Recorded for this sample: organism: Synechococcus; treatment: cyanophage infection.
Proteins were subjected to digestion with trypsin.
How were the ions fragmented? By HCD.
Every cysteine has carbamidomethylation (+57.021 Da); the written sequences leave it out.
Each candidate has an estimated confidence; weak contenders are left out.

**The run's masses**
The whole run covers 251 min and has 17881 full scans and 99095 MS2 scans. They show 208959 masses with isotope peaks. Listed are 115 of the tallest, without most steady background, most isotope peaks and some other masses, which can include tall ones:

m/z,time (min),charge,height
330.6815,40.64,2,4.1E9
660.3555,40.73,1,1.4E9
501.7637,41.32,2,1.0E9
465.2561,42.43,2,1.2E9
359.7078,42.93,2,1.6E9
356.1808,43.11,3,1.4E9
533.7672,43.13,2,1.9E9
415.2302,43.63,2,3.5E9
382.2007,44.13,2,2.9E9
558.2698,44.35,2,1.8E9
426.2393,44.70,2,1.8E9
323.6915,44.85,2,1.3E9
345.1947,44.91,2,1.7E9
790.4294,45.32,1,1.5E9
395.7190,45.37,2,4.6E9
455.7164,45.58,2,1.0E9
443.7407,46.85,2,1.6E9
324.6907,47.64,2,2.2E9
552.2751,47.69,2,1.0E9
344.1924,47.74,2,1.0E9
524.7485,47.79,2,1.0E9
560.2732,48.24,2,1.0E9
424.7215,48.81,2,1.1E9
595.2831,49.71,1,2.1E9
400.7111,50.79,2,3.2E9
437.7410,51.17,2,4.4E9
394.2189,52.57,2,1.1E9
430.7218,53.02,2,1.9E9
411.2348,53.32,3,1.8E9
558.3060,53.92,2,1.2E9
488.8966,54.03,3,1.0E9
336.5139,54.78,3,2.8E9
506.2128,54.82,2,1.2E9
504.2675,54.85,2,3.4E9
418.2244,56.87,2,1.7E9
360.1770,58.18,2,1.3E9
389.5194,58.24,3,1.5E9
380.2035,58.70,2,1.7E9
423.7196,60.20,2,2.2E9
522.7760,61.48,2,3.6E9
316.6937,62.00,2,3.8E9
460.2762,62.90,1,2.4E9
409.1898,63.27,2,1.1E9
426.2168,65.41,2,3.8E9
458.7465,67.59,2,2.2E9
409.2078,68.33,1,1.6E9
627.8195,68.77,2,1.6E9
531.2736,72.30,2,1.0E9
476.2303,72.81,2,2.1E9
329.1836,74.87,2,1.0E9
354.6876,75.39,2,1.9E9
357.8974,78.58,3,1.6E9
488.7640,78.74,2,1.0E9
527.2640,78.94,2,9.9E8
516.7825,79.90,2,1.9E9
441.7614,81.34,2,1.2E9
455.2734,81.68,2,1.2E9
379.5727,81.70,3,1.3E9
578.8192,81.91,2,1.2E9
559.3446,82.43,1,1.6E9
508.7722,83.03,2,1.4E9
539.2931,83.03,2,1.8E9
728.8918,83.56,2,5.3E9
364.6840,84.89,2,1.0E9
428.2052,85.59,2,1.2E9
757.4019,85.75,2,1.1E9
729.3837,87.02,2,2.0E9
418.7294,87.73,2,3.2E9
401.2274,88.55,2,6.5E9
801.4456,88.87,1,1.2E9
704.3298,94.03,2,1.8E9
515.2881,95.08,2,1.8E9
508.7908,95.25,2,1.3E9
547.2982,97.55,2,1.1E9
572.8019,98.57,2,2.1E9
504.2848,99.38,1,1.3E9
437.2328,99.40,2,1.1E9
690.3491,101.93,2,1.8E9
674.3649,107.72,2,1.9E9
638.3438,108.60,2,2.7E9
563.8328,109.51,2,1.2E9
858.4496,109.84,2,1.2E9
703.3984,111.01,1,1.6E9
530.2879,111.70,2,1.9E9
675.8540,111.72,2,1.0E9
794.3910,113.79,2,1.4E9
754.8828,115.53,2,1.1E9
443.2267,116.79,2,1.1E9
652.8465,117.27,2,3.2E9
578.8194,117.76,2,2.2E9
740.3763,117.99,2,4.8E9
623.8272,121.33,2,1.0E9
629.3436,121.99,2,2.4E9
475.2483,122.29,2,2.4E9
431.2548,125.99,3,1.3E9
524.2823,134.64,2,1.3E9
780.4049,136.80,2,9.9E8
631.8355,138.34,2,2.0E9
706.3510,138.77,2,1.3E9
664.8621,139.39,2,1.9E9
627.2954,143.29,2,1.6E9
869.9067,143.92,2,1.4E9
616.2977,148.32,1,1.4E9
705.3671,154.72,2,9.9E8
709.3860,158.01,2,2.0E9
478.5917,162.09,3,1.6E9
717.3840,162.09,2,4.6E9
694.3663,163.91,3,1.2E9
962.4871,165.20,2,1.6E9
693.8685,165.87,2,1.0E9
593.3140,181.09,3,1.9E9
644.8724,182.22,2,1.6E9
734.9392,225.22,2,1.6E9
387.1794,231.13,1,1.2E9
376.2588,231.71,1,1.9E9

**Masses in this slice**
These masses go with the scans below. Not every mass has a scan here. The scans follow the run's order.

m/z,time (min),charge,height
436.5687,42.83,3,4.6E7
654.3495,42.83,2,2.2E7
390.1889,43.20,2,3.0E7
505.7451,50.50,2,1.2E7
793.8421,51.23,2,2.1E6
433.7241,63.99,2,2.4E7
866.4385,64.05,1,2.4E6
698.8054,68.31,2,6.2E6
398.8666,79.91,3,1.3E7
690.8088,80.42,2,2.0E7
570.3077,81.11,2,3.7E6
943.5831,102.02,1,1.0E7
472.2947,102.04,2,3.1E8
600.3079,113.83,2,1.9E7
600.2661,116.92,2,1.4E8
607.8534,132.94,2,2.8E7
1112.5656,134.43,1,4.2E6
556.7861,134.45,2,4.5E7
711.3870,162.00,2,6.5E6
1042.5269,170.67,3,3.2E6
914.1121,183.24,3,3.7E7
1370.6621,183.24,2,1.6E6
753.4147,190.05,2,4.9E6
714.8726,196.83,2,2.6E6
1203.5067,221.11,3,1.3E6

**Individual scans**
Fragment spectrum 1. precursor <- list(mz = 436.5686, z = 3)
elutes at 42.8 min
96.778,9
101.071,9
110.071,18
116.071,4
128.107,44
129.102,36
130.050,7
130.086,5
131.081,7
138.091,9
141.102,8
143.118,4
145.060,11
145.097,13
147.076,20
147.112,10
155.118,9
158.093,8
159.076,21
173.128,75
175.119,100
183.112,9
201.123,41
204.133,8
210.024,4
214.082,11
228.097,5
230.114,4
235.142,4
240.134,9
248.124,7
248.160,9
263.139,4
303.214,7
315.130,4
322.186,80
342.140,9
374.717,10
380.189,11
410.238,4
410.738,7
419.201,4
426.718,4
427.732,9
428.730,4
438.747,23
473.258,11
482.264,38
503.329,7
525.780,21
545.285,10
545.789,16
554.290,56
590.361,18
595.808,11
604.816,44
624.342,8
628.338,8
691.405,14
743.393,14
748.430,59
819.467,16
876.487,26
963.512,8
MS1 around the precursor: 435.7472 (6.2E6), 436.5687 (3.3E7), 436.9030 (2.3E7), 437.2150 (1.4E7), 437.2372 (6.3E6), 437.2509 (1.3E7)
Identified fragments:
131.081 → int(TG-CO)
145.060 → int(GS)
158.093 → y1-NH3
159.076 → int(TG)
173.128 → a2
175.119 → y1
183.112 → b2-H2O
201.123 → b2
230.114 → int(AGT)
240.134 → b3-H2O
303.214 → y2
374.717 → y7++
410.238 → y8++
438.747 → y9++
473.258 → y10-H2O++
482.264 → y10++
503.329 → y4
525.780 → y11++
545.285 → y12-H2O++
554.290 → y12++
590.361 → y5
595.808 → y13-H2O++
604.816 → y13++
691.405 → y6
748.430 → y7
819.467 → y8
876.487 → y9
963.512 → y10
Interpretation: VTGSSGAGTSTVKR (confidence 99%)

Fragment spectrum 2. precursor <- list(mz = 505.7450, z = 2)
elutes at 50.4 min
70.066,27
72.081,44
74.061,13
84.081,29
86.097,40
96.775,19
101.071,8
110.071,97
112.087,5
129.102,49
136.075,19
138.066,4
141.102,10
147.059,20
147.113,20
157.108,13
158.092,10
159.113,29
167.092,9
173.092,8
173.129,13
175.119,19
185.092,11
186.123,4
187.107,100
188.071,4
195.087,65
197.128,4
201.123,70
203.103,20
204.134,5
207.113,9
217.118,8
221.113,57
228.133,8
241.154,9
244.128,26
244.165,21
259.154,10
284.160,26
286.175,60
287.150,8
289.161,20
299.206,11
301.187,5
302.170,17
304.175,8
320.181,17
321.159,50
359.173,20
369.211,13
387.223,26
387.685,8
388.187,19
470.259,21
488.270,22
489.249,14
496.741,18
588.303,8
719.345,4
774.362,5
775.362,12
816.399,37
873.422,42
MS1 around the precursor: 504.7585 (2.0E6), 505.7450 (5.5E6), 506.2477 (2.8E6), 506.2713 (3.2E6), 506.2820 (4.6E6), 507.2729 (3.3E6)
Identified fragments:
70.066 → immonium P
72.081 → immonium V
101.071 → immonium Q
110.071 → immonium H
112.087 → immonium R-NH3
157.108 → y1-H2O
158.092 → y1-NH3
167.092 → a2
175.119 → y1
195.087 → b2
496.741 → precursor-H2O++
588.303 → y5
719.345 → y6
816.399 → y7
873.422 → y8
Interpretation: HGPMQEVGR (confidence 98%)

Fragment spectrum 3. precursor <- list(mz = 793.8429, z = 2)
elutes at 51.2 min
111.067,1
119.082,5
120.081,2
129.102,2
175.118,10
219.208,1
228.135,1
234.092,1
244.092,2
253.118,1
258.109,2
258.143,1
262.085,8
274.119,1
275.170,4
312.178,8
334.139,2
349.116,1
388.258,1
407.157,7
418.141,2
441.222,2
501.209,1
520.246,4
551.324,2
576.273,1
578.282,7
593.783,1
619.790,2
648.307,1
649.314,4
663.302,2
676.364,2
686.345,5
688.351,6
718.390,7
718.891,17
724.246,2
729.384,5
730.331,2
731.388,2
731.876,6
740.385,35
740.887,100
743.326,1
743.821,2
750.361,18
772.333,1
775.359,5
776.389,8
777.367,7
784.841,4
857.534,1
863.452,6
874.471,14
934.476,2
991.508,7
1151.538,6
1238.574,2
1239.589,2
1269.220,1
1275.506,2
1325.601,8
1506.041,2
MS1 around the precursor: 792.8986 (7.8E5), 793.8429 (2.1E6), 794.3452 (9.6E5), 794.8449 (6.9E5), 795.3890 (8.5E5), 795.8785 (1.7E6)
Identified fragments:
175.118 → y1
234.092 → a2
262.085 → b2
312.178 → y2
349.116 → b3
418.141 → b4-H2O
441.222 → y3
576.273 → y10++
578.282 → y4
619.790 → y11++
649.314 → y5
663.302 → y12++
724.246 → b7
743.326 → y13++
743.821 → y13++ 13C
750.361 → y6
784.841 → precursor-H2O++
863.452 → y7
934.476 → y8
991.508 → y9
1151.538 → y10
1238.574 → y11
1275.506 → b12
1325.601 → y12
Interpretation: TCSSCGAITAHEHR (confidence 99%)

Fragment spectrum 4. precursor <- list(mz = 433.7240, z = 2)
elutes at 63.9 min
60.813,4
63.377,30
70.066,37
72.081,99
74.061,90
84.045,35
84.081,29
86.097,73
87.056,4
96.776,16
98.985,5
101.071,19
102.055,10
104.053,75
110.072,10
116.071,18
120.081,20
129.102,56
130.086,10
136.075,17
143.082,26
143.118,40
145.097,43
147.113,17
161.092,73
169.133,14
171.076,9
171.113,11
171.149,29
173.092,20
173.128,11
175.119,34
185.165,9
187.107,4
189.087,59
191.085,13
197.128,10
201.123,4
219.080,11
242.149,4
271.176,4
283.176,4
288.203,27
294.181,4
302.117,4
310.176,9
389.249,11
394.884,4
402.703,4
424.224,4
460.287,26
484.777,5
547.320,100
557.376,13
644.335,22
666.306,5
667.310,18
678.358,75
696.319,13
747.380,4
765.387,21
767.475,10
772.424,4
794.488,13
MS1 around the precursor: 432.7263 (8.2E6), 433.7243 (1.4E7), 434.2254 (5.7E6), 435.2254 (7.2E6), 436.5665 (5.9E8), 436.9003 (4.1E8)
Identified fragments:
74.061 → a1
86.097 → immonium L/I
104.053 → immonium M
145.097 → int(AT-CO)
161.092 → a2
171.076 → b2-H2O
173.092 → int(AT)
175.119 → y1
189.087 → b2
191.085 → int(SM-CO)
219.080 → int(SM)
271.176 → y2-NH3
288.203 → y2
302.117 → b3-H2O
389.249 → y3
460.287 → y4
547.320 → y5
678.358 → y6
747.380 → y7-H2O
765.387 → y7
Interpretation: TSMSATIR (confidence 99%)

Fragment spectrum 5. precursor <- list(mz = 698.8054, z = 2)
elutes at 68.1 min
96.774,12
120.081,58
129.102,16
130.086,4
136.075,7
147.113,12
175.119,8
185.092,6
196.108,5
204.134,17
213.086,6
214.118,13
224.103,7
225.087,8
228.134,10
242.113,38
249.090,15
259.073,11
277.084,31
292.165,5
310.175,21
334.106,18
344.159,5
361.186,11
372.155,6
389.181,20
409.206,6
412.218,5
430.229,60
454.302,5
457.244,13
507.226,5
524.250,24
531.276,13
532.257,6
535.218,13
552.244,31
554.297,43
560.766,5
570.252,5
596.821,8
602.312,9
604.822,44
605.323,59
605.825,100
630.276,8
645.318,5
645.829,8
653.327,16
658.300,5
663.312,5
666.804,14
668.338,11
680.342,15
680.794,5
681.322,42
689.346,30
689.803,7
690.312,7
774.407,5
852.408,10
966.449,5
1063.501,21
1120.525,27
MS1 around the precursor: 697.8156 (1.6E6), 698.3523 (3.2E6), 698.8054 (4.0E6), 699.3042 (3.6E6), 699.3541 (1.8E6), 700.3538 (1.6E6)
Identified fragments:
129.102 → y1-H2O
130.086 → y1-NH3
136.075 → immonium Y
147.113 → y1
204.134 → y2
213.086 → b2-CH4SO
249.090 → a2
259.073 → b2-H2O
277.084 → b2
334.106 → b3
412.218 → y4-H2O
430.229 → y4
531.276 → y5
532.257 → y10++
560.766 → y11++
602.312 → y6
666.804 → precursor-CH4SO++
689.346 → y7
689.803 → precursor-H2O++
852.408 → y8
966.449 → y9
1063.501 → y10
1120.525 → y11
Interpretation: M[Oxidation]EGPNYSATPEGK (confidence 99%)

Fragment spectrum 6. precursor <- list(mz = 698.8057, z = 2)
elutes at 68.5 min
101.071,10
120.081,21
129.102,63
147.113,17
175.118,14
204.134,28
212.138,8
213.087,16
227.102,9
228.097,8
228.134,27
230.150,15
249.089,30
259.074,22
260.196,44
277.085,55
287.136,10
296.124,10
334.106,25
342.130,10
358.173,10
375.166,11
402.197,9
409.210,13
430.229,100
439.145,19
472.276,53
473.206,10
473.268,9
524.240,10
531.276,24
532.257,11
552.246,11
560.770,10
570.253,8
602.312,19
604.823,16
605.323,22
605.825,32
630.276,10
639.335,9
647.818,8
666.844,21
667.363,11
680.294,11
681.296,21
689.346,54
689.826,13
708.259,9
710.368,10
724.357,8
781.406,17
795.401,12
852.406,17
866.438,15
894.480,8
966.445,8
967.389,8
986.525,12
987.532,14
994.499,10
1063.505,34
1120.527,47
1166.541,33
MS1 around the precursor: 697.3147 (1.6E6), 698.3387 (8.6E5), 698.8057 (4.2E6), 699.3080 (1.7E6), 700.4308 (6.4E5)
The same precursor as scan 5 and at about the same time. The peaks in common include that scan's y6, y7, y8, y9, y10, y10++, y11 and y11++.
Identified fragments:
129.102 → y1-H2O
147.113 → y1
204.134 → y2
213.087 → b2-CH4SO
227.102 → int(PE)
249.089 → a2
259.074 → b2-H2O
277.085 → b2
334.106 → b3
375.166 → int(PNY)
430.229 → y4
531.276 → y5
532.257 → y10++
552.246 → y11-NH3++
560.770 → y11++
602.312 → y6
689.346 → y7
708.259 → b6
852.406 → y8
966.445 → y9
967.389 → b9
1063.505 → y10
1120.527 → y11
Interpretation: M[Oxidation]EGPNYSATPEGK (confidence 99%)

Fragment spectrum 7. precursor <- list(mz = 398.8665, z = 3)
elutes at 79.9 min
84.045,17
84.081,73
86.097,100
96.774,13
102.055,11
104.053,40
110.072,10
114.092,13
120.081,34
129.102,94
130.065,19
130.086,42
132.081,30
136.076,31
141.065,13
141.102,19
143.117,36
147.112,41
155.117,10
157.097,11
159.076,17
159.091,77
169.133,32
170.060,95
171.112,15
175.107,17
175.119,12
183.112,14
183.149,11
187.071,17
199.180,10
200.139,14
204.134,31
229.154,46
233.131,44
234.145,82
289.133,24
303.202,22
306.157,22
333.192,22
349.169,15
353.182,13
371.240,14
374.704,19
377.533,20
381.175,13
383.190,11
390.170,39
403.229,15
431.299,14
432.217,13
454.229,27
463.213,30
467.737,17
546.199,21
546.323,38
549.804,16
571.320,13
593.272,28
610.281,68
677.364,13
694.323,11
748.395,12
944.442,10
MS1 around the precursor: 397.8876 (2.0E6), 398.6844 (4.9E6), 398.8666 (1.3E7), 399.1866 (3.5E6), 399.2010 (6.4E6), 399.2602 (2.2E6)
Identified fragments:
84.081 → immonium K-NH3
86.097 → immonium L/I
104.053 → immonium M
129.102 → y1-H2O
130.086 → y1-NH3
147.112 → y1
204.134 → y2
233.131 → a2
303.202 → y3
374.704 → y7++
377.533 → precursor-CH4SO+++
383.190 → b4-CH4SO
431.299 → y4
432.217 → y8++
454.229 → b5-CH4SO
467.737 → y9++
546.323 → y5
677.364 → y6
748.395 → y7
Interpretation: M[Oxidation]IADAMDKVGK (confidence 99%)

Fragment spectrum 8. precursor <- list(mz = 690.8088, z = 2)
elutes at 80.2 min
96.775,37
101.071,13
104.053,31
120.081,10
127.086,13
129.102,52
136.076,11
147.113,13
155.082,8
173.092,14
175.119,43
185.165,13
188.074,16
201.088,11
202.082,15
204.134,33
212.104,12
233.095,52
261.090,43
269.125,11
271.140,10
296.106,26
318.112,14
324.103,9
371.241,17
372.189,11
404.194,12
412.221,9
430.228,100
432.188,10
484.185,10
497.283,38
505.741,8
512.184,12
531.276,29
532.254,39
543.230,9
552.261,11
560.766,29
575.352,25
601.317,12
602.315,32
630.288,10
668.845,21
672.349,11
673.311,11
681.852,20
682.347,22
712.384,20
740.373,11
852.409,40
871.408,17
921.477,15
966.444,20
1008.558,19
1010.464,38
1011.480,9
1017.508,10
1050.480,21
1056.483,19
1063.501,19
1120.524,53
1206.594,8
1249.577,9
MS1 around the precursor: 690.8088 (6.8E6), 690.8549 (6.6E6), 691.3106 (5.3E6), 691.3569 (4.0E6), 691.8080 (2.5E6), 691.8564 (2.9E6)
Against scan 5, this peptide measures about 15.99 Da lighter. Recurring here: scan 5's y5, y6, y8, y9, y10, y10++, y11 and y11++. Shifted by that mass: that scan's b2 to 261.090, b3 to 318.112.
Identified fragments:
104.053 → immonium M
127.086 → int(GP-CO)
129.102 → y1-H2O
136.076 → immonium Y
147.113 → y1
155.082 → int(GP)
173.092 → int(AT)
204.134 → y2
212.104 → int(PN)
233.095 → a2
261.090 → b2
269.125 → int(GPN)
318.112 → b3
412.221 → y4-H2O
430.228 → y4
432.188 → int(GPNY)
512.184 → b5-NH3
531.276 → y5
532.254 → y10++
560.766 → y11++
602.315 → y6
852.409 → y8
966.444 → y9
1063.501 → y10
1120.524 → y11
1249.577 → y12
Interpretation: MEGPNYSATPEGK (confidence 99%)

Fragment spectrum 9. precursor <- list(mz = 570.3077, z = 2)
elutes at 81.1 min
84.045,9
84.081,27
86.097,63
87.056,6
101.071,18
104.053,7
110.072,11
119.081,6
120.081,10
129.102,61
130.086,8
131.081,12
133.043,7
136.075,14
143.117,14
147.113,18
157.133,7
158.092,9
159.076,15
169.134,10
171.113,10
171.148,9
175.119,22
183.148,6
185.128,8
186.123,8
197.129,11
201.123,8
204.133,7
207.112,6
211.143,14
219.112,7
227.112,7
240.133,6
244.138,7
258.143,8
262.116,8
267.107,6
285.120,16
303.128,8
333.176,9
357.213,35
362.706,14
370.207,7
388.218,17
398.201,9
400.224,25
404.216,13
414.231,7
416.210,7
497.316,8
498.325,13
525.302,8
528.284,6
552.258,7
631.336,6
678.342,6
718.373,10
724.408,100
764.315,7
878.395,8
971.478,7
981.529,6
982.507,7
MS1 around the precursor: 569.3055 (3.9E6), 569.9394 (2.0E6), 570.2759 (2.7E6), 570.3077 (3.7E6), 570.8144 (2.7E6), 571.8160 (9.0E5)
Identified fragments:
84.045 → immonium Q-NH3
86.097 → immonium L/I
101.071 → immonium Q
131.081 → a2
158.092 → y1-NH3
159.076 → b2
175.119 → y1
240.133 → int(SGL-H2O)
258.143 → int(SGL)
285.120 → b4-H2O
303.128 → b4
362.706 → y6++
388.218 → a5
398.201 → b5-H2O
400.224 → y3
416.210 → b5
528.284 → y4
724.408 → y6
981.529 → y9
Interpretation: SASGLPVQPQR (confidence 90%)

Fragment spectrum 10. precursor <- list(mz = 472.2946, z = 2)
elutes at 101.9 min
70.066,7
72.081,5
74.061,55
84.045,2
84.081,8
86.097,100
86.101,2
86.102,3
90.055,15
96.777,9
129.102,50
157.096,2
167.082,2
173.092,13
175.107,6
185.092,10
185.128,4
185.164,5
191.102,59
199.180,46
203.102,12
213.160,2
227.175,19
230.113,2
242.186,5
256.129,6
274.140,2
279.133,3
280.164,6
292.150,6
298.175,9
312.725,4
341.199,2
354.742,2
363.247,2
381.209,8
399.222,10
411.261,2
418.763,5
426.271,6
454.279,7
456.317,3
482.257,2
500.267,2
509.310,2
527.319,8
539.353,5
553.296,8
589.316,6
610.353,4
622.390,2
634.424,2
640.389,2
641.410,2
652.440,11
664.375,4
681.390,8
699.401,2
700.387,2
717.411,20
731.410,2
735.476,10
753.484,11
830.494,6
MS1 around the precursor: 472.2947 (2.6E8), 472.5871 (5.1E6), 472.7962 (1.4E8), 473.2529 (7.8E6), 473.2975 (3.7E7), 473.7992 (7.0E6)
Identified fragments:
70.066 → immonium P
74.061 → immonium T
84.081 → immonium K-NH3
86.097 → immonium L/I
90.055 → y1
157.096 → int(PS-CO)
167.082 → int(PS-H2O)
173.092 → y2-H2O
175.107 → int(TT-CO)
185.092 → int(PS)
191.102 → y2
199.180 → a2
203.102 → int(TT)
227.175 → b2
242.186 → int(LK)
274.140 → y3-H2O
280.164 → int(PSI-H2O)
292.150 → y3
298.175 → int(PSI)
399.222 → int(PSIT)
418.763 → b8-H2O++
426.271 → int(LKPS)
500.267 → int(PSITT)
539.353 → b5
589.316 → y6
634.424 → b6-H2O
652.440 → b6
699.401 → y7-H2O
700.387 → y7-NH3
717.411 → y7
735.476 → b7-H2O
753.484 → b7
830.494 → y8
Interpretation: LLKPSITTA (confidence 99%)

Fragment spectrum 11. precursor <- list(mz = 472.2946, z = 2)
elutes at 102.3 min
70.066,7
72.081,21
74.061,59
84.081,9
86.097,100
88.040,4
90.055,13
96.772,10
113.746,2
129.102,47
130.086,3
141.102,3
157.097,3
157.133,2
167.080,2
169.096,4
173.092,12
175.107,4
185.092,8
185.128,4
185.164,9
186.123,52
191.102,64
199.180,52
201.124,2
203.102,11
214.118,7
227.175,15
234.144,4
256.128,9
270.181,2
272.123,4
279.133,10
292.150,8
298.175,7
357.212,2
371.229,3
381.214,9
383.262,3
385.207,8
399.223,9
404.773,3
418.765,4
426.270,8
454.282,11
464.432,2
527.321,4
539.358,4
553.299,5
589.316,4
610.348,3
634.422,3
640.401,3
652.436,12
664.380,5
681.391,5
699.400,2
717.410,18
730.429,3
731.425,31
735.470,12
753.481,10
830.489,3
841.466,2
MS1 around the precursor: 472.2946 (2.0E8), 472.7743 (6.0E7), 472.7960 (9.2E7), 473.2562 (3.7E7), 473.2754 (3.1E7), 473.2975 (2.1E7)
Same precursor as scan 10 and at about the same time. Recurring here: that scan's b6, b7, y1, y2, y3, y6, y7 and y8.
Identified fragments:
70.066 → immonium P
74.061 → immonium T
84.081 → immonium K-NH3
86.097 → immonium L/I
90.055 → y1
157.097 → int(PS-CO)
167.080 → int(PS-H2O)
173.092 → y2-H2O
175.107 → int(TT-CO)
185.092 → int(PS)
191.102 → y2
199.180 → a2
201.124 → int(SI)
203.102 → int(TT)
227.175 → b2
270.181 → b5++
292.150 → y3
298.175 → int(PSI)
399.223 → int(PSIT)
418.765 → b8-H2O++
426.270 → int(LKPS)
539.358 → b5
589.316 → y6
634.422 → b6-H2O
652.436 → b6
699.400 → y7-H2O
717.410 → y7
735.470 → b7-H2O
753.481 → b7
830.489 → y8
Interpretation: LLKPSITTA (confidence 99%)

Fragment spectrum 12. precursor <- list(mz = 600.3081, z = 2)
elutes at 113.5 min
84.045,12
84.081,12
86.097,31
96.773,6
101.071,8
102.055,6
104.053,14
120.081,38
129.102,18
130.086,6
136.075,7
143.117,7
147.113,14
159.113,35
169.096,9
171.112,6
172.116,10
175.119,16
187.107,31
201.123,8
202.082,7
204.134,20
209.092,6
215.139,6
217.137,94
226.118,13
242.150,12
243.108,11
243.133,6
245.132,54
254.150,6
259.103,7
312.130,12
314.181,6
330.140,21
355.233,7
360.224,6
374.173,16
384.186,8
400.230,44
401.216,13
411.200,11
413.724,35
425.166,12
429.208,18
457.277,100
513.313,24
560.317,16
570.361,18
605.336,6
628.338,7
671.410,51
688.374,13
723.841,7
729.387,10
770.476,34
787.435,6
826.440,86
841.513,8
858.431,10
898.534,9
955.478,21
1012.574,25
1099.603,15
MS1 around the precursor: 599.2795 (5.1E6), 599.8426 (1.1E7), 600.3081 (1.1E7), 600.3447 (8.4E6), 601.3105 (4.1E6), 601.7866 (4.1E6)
Identified fragments:
84.045 → immonium E-H2O
86.097 → immonium L/I
101.071 → immonium Q
102.055 → immonium E
104.053 → immonium M
175.119 → y1
217.137 → a2
245.132 → b2
374.173 → b3
400.230 → y3
413.724 → y7++
513.313 → y4
628.338 → y5
729.387 → y6
826.440 → y7
955.478 → y8
Interpretation: MLEPTDIPQR (confidence 99%)

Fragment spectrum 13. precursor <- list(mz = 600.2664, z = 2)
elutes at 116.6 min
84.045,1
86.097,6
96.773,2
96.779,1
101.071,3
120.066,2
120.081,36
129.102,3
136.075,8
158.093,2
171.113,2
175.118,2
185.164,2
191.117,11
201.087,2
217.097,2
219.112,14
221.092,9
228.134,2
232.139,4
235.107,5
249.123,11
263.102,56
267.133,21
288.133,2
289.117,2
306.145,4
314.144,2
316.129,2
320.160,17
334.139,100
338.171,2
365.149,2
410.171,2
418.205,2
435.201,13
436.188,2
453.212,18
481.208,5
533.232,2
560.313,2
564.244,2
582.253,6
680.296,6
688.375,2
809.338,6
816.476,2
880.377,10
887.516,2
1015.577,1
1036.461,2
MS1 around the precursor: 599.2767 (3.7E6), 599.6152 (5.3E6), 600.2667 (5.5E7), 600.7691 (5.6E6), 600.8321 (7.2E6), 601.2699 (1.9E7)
Identified fragments:
84.045 → immonium E-H2O
120.081 → immonium F
136.075 → immonium Y
158.093 → y1-NH3
175.118 → y1
221.092 → b2
228.134 → int(GVA)
232.139 → y2
320.160 → b3
334.139 → int(FDA)
418.205 → y4
533.232 → y5
680.296 → y6
809.338 → y7
880.377 → y8
1036.461 → y10
Interpretation: YGVAEFDADGR (confidence 90%)

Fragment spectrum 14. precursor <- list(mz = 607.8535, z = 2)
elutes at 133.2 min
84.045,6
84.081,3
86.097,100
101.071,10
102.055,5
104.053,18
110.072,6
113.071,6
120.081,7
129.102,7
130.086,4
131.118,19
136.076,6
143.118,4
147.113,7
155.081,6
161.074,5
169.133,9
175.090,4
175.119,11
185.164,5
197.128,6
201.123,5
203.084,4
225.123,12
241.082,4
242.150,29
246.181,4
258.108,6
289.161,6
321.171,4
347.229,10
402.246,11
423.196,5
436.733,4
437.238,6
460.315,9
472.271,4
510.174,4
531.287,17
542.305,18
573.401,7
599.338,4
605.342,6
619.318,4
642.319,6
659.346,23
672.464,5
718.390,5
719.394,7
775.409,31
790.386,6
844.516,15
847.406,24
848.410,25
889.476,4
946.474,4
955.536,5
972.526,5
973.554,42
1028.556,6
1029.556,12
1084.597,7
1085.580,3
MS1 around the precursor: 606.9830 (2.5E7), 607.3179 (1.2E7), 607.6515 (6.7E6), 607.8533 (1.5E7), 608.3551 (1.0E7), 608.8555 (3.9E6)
Identified fragments:
84.045 → immonium E-H2O
84.081 → immonium K-NH3
86.097 → immonium L/I
101.071 → immonium Q
102.055 → immonium E
129.102 → y1-H2O
130.086 → y1-NH3
147.113 → y1
201.123 → int(TV)
225.123 → b2-NH3
242.150 → b2
246.181 → y2
258.108 → int(QE)
347.229 → y3
460.315 → y4
542.305 → y10-H2O++
573.401 → y5
599.338 → precursor-NH3++
642.319 → b6
672.464 → y6
844.516 → y8
955.536 → y9-H2O
973.554 → y9
1084.597 → y10-NH3
Interpretation: IQEGDVILTVK (confidence 99%)
Probably co-isolated: LGDHPVVGPVGMQELNR, 3+, precursor 606.65. Ions: y1 175.119, y2 289.161, y3 402.246, b4 423.196, y4 531.287, b6 619.318, y5 659.346, b7 718.390, b8 775.409, y6 790.386, y7 847.406, y8 946.474, b11 1028.556

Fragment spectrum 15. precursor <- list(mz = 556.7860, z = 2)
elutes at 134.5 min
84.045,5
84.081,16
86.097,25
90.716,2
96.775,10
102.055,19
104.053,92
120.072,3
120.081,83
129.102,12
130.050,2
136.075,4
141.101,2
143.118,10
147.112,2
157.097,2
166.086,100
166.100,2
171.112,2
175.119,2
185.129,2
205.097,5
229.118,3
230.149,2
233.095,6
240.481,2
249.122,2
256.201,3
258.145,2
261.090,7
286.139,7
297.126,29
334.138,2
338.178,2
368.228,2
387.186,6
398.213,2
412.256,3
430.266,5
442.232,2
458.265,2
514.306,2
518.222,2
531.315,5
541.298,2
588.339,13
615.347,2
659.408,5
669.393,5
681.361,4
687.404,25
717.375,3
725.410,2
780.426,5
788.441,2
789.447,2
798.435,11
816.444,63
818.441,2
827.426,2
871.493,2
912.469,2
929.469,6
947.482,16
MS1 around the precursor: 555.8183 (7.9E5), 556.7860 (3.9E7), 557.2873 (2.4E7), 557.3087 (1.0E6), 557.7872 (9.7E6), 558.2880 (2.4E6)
Identified fragments:
84.045 → immonium E-H2O
84.081 → immonium K-NH3
102.055 → immonium E
104.053 → immonium M
120.081 → immonium F
129.102 → int(GV-CO)
157.097 → int(GV)
166.086 → y1
229.118 → int(VE)
230.149 → b2
233.095 → int(EM-CO)
258.145 → int(VTG)
261.090 → int(EM)
286.139 → int(GVE)
297.126 → y2
387.186 → int(TGVE)
412.256 → b4-H2O
430.266 → b4
531.315 → b5
588.339 → b6
659.408 → a7
669.393 → b7-H2O
687.404 → b7
798.435 → b8-H2O
816.444 → b8
929.469 → b9-H2O
947.482 → b9
Interpretation: KTTVTGVEMF (confidence 99%)

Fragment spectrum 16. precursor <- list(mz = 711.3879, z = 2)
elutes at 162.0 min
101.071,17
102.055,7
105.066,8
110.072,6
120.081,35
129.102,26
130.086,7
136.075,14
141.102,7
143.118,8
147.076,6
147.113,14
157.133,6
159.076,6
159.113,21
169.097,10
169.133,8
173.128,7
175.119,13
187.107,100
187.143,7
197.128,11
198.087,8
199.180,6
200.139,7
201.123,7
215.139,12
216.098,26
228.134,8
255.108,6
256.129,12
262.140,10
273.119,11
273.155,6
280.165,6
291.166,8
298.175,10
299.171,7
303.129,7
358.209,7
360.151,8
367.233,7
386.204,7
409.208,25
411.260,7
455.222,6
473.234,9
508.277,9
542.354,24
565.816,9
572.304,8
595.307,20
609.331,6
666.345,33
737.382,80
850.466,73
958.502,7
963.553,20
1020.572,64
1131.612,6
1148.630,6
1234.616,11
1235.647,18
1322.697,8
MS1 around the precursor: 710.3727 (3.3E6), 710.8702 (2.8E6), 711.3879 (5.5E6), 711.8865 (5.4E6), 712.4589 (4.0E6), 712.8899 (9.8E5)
Identified fragments:
101.071 → immonium Q
120.081 → immonium F
129.102 → y1-H2O
130.086 → y1-NH3
147.113 → y1
159.076 → int(AS)
159.113 → a2
169.097 → b2-H2O
187.107 → b2
198.087 → int(SQ-H2O)
216.098 → int(SQ)
255.108 → int(SQG-H2O)
256.129 → b3-H2O
262.140 → y2
273.119 → int(SQG)
299.171 → int(QGL)
303.129 → int(SSQ)
360.151 → int(SSQG)
386.204 → int(SQGL)
409.208 → y3
508.277 → y4
565.816 → y11-H2O++
572.304 → b6
595.307 → y5
609.331 → y12-H2O++
666.345 → y6
737.382 → y7
850.466 → y8
963.553 → y9
1020.572 → y10
1131.612 → y11-NH3
1148.630 → y11
1322.697 → y13
Interpretation: VSSQGLIAASVFDK (confidence 99%)

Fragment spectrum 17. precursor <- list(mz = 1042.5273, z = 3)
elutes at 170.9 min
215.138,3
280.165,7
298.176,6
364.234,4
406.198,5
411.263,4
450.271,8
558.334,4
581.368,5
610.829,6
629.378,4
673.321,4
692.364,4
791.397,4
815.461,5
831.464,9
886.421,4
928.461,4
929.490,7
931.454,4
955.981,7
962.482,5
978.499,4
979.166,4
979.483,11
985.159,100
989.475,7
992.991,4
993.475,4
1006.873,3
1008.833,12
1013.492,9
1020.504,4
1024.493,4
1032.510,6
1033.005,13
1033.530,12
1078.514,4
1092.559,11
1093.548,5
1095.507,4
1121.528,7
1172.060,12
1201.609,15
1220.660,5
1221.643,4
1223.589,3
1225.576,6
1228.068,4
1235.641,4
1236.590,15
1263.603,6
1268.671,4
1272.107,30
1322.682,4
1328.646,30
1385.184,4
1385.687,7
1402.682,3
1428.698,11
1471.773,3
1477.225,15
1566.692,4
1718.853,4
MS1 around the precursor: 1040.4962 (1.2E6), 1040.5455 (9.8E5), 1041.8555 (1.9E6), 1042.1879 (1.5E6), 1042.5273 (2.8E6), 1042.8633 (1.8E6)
Identified fragments: no assignments
Interpretation: unknown

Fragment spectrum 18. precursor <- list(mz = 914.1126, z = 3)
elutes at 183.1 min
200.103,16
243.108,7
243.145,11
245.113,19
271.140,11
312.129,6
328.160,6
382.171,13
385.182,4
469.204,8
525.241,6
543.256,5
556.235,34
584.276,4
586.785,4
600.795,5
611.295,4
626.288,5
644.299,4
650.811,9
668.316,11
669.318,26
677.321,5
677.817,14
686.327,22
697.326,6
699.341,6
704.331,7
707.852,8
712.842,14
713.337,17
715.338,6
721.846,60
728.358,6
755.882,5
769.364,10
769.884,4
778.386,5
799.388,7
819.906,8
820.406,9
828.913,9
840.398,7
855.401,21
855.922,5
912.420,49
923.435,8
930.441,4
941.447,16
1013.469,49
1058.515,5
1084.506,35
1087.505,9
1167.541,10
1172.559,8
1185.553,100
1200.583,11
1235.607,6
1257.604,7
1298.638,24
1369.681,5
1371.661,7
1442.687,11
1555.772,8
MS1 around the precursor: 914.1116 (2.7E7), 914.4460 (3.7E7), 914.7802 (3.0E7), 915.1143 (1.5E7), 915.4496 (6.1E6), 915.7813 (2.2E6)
Identified fragments:
200.103 → b3
243.108 → int(GNA)
243.145 → a4
245.113 → y2
271.140 → b4
312.129 → int(SSH)
328.160 → b5
382.171 → y3
385.182 → b6
469.204 → y4
525.241 → b8-H2O
543.256 → b8
556.235 → y5
584.276 → y11-H2O++
600.795 → b14++
626.288 → b9-H2O
644.299 → b9
669.318 → y6
677.321 → b16-H2O++
677.817 → b16-NH3++
686.327 → b16++
697.326 → b10-H2O
712.842 → b17-H2O++
713.337 → b17-NH3++
715.338 → b10
721.846 → b17++
778.386 → b18++
819.906 → b19-H2O++
820.406 → b19-NH3++
828.913 → b19++
855.401 → y7
855.922 → b20-NH3++
912.420 → y8
1013.469 → y9
1084.506 → y10
1087.505 → b13
1167.541 → y11-H2O
1185.553 → y11
1200.583 → b14
1257.604 → b15
1298.638 → y12
1369.681 → y13
1371.661 → b16
1442.687 → b17
1555.772 → b18
Interpretation: AAGAGGGTTAKDELGNAITATGWLSSHPE (confidence 99%)

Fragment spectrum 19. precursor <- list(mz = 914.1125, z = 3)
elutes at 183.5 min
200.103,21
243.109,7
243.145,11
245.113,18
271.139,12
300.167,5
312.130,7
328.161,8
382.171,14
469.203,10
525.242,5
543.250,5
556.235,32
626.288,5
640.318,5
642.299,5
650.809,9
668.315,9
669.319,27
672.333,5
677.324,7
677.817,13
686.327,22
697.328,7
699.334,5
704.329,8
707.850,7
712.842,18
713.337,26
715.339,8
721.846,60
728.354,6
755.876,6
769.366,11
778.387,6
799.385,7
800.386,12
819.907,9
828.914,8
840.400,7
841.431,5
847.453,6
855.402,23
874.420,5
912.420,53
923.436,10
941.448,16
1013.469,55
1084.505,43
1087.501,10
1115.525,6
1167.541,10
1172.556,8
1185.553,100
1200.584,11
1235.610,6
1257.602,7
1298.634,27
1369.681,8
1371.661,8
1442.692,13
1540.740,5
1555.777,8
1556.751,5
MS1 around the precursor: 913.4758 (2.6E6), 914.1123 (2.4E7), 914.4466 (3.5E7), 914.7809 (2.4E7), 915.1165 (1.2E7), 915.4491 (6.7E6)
The same precursor as scan 18 and at about the same time. Shared peaks include that scan's y6, y7, y8, y9, y10, y11, y12 and y13.
Identified fragments:
200.103 → b3
243.109 → int(GNA)
243.145 → a4
245.113 → y2
271.139 → b4
300.167 → a5
312.130 → int(SSH)
328.161 → b5
382.171 → y3
469.203 → y4
525.242 → b8-H2O
543.250 → b8
556.235 → y5
626.288 → b9-H2O
669.319 → y6
677.324 → b16-H2O++
677.817 → b16-NH3++
686.327 → b16++
697.328 → b10-H2O
712.842 → b17-H2O++
713.337 → b17-NH3++
715.339 → b10
721.846 → b17++
778.387 → b18++
819.907 → b19-H2O++
828.914 → b19++
855.402 → y7
912.420 → y8
1013.469 → y9
1084.505 → y10
1087.501 → b13
1167.541 → y11-H2O
1185.553 → y11
1200.584 → b14
1257.602 → b15
1298.634 → y12
1369.681 → y13
1371.661 → b16
1442.692 → b17
1540.740 → y15
1555.777 → b18
Interpretation: AAGAGGGTTAKDELGNAITATGWLSSHPE (confidence 99%)

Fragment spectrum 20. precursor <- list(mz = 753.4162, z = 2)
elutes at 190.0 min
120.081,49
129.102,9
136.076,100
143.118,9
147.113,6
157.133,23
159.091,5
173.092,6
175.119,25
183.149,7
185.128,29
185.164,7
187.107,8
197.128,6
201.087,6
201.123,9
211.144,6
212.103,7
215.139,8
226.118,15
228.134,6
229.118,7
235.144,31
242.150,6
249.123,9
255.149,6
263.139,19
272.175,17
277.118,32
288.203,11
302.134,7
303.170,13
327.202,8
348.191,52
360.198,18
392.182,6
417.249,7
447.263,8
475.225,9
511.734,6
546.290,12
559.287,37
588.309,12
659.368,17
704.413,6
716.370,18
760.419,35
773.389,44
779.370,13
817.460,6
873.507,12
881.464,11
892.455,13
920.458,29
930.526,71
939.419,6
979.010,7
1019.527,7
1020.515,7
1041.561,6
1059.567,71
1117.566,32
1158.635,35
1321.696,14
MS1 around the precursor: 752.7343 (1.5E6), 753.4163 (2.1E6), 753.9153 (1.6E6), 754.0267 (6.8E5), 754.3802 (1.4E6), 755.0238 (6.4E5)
Identified fragments:
136.076 → immonium Y
157.133 → a2
175.119 → y1
185.128 → b2
197.128 → int(LT-H2O)
201.123 → int(VE-CO)
215.139 → int(LT)
229.118 → int(VE)
235.144 → int(YV-CO)
263.139 → int(YV)
288.203 → y2
348.191 → b3
392.182 → int(YVE)
417.249 → y3
447.263 → b4
546.290 → y4
659.368 → y5
760.419 → y6
873.507 → y7
930.526 → y8
1041.561 → y9-H2O
1059.567 → y9
1158.635 → y10
1321.696 → y11
Interpretation: ALYVEGLTIEELR (confidence 99%)
Probably co-isolated: YSFEQQGVTAEVFGGALDGQR, 3+, precursor 753.69. Ions: y3 360.198, y4 475.225, y5 588.309, y7 716.370, y8 773.389, y9 920.458, b8 939.419, y10 1019.527

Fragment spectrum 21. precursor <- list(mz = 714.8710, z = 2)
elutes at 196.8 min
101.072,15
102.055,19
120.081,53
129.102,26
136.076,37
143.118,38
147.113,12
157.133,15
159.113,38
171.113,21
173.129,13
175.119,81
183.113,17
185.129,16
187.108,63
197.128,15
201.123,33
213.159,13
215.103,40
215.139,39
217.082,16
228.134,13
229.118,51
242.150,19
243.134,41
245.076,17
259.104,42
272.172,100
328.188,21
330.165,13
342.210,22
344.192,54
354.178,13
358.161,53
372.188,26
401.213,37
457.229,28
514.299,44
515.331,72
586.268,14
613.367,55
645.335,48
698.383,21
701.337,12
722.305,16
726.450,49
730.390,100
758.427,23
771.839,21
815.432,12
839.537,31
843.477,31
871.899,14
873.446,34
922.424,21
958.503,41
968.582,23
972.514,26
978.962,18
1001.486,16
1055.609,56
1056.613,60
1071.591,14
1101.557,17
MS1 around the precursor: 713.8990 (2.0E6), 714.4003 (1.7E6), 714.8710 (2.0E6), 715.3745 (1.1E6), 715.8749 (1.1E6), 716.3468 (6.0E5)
Identified fragments:
102.055 → immonium E
175.119 → y1
201.123 → a2
229.118 → b2
330.165 → a3
358.161 → b3
372.188 → y3-NH3
586.268 → b5
730.390 → y6
843.477 → y7
958.503 → y8
1071.591 → y9
Interpretation: LDELDLPLMVDR (confidence 99%)
Probably co-isolated: SGGGLSELLVLEPR, 2+, precursor 713.90. Ions: b4 259.104, y2 272.172, y3 401.213, y4 514.299, y5 613.367, y6 726.450, y7 839.537, y8 968.582, y9 1055.609

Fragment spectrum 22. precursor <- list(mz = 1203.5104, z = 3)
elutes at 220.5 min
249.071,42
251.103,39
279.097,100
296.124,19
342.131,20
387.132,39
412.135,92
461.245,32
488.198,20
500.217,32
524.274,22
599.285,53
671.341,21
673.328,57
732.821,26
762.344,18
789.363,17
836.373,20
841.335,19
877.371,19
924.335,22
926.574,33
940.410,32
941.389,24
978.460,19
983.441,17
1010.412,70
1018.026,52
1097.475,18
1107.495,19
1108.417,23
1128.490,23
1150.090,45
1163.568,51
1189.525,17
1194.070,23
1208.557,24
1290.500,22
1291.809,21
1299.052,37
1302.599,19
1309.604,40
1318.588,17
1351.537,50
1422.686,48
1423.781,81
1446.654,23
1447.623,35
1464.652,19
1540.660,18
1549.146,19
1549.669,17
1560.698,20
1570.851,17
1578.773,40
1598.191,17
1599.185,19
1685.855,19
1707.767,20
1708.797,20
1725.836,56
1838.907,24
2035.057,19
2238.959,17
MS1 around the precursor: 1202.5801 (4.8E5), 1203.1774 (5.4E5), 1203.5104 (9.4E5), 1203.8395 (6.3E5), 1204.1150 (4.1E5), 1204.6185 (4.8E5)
Identified fragments:
249.071 → y2
342.131 → int(PDE)
387.132 → int(PEC)
412.135 → y3
500.217 → int(PECL)
524.274 → int(PSPLE)
599.285 → int(PECLV)
732.821 → b13++
789.363 → b14++
924.335 → b8-NH3
941.389 → b8
1010.412 → y8
1108.417 → b10-NH3
1128.490 → b19++
1299.052 → b22++
1318.588 → b12-NH3
1351.537 → y11
1446.654 → b13-H2O
1447.623 → b13-NH3
1464.652 → b13
1560.698 → b14-NH3
1598.191 → b27++
1707.767 → b15-NH3
2238.959 → b19-NH3
Interpretation: QFPNDSHDPSPLELFCEQNPDEPECLVYDD at M+2 (confidence 60%)

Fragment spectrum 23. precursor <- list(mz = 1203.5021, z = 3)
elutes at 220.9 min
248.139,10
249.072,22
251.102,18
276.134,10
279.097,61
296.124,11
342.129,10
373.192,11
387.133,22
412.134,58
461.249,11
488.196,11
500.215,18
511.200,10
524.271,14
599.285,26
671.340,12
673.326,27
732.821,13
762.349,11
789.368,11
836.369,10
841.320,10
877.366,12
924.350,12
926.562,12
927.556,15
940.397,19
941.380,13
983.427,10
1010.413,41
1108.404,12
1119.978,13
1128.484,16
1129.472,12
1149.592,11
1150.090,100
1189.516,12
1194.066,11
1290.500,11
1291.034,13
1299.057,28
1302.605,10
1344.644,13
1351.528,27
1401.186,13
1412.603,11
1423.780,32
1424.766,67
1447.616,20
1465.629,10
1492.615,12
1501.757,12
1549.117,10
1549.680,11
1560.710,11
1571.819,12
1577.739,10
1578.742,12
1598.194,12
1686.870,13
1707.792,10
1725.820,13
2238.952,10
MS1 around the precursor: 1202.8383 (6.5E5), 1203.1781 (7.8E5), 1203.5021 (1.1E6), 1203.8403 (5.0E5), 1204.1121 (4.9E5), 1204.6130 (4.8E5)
Identified fragments:
248.139 → a2
249.072 → y2
276.134 → b2
342.129 → int(PDE)
373.192 → b3
387.133 → int(PEC)
412.134 → y3
500.215 → int(PECL)
511.200 → y4
524.271 → int(PSPLE)
599.285 → int(PECLV)
732.821 → b13++
762.349 → int(PECLVY)
789.368 → b14++
924.350 → b8-NH3
941.380 → b8
1010.413 → y8
1119.978 → b19-NH3++
1128.484 → b19++
1299.057 → b22++
1351.528 → y11
1447.616 → b13-NH3
1560.710 → b14-NH3
1577.739 → b14
1578.742 → b14 13C
1598.194 → b27++
1707.792 → b15-NH3
2238.952 → b19-NH3
Interpretation: QFPNDSHDPSPLELFCEQNPDEPECLVYDD at M+2 (confidence 90%)

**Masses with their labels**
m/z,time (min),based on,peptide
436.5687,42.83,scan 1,VTGSSGAGTSTVKR
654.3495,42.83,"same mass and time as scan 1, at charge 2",VTGSSGAGTSTVKR
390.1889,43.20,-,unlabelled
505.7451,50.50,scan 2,HGPMQEVGR
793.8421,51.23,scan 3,TCSSCGAITAHEHR
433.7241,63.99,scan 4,TSMSATIR
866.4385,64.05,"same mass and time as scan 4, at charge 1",TSMSATIR
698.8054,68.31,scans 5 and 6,M[Oxidation]EGPNYSATPEGK
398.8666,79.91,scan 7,M[Oxidation]IADAMDKVGK
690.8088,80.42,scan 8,MEGPNYSATPEGK
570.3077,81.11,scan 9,SASGLPVQPQR
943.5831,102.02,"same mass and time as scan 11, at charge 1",LLKPSITTA
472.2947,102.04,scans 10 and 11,LLKPSITTA
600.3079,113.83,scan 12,MLEPTDIPQR
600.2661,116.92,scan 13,YGVAEFDADGR
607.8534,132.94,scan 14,IQEGDVILTVK
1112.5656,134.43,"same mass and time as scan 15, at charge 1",KTTVTGVEMF
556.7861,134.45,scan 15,KTTVTGVEMF
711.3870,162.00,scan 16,VSSQGLIAASVFDK
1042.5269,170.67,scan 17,unlabelled
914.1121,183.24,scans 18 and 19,AAGAGGGTTAKDELGNAITATGWLSSHPE
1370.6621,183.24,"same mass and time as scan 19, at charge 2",AAGAGGGTTAKDELGNAITATGWLSSHPE
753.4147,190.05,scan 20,ALYVEGLTIEELR
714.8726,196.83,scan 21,LDELDLPLMVDR
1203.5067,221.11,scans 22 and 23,QFPNDSHDPSPLELFCEQNPDEPECLVYDD at M+2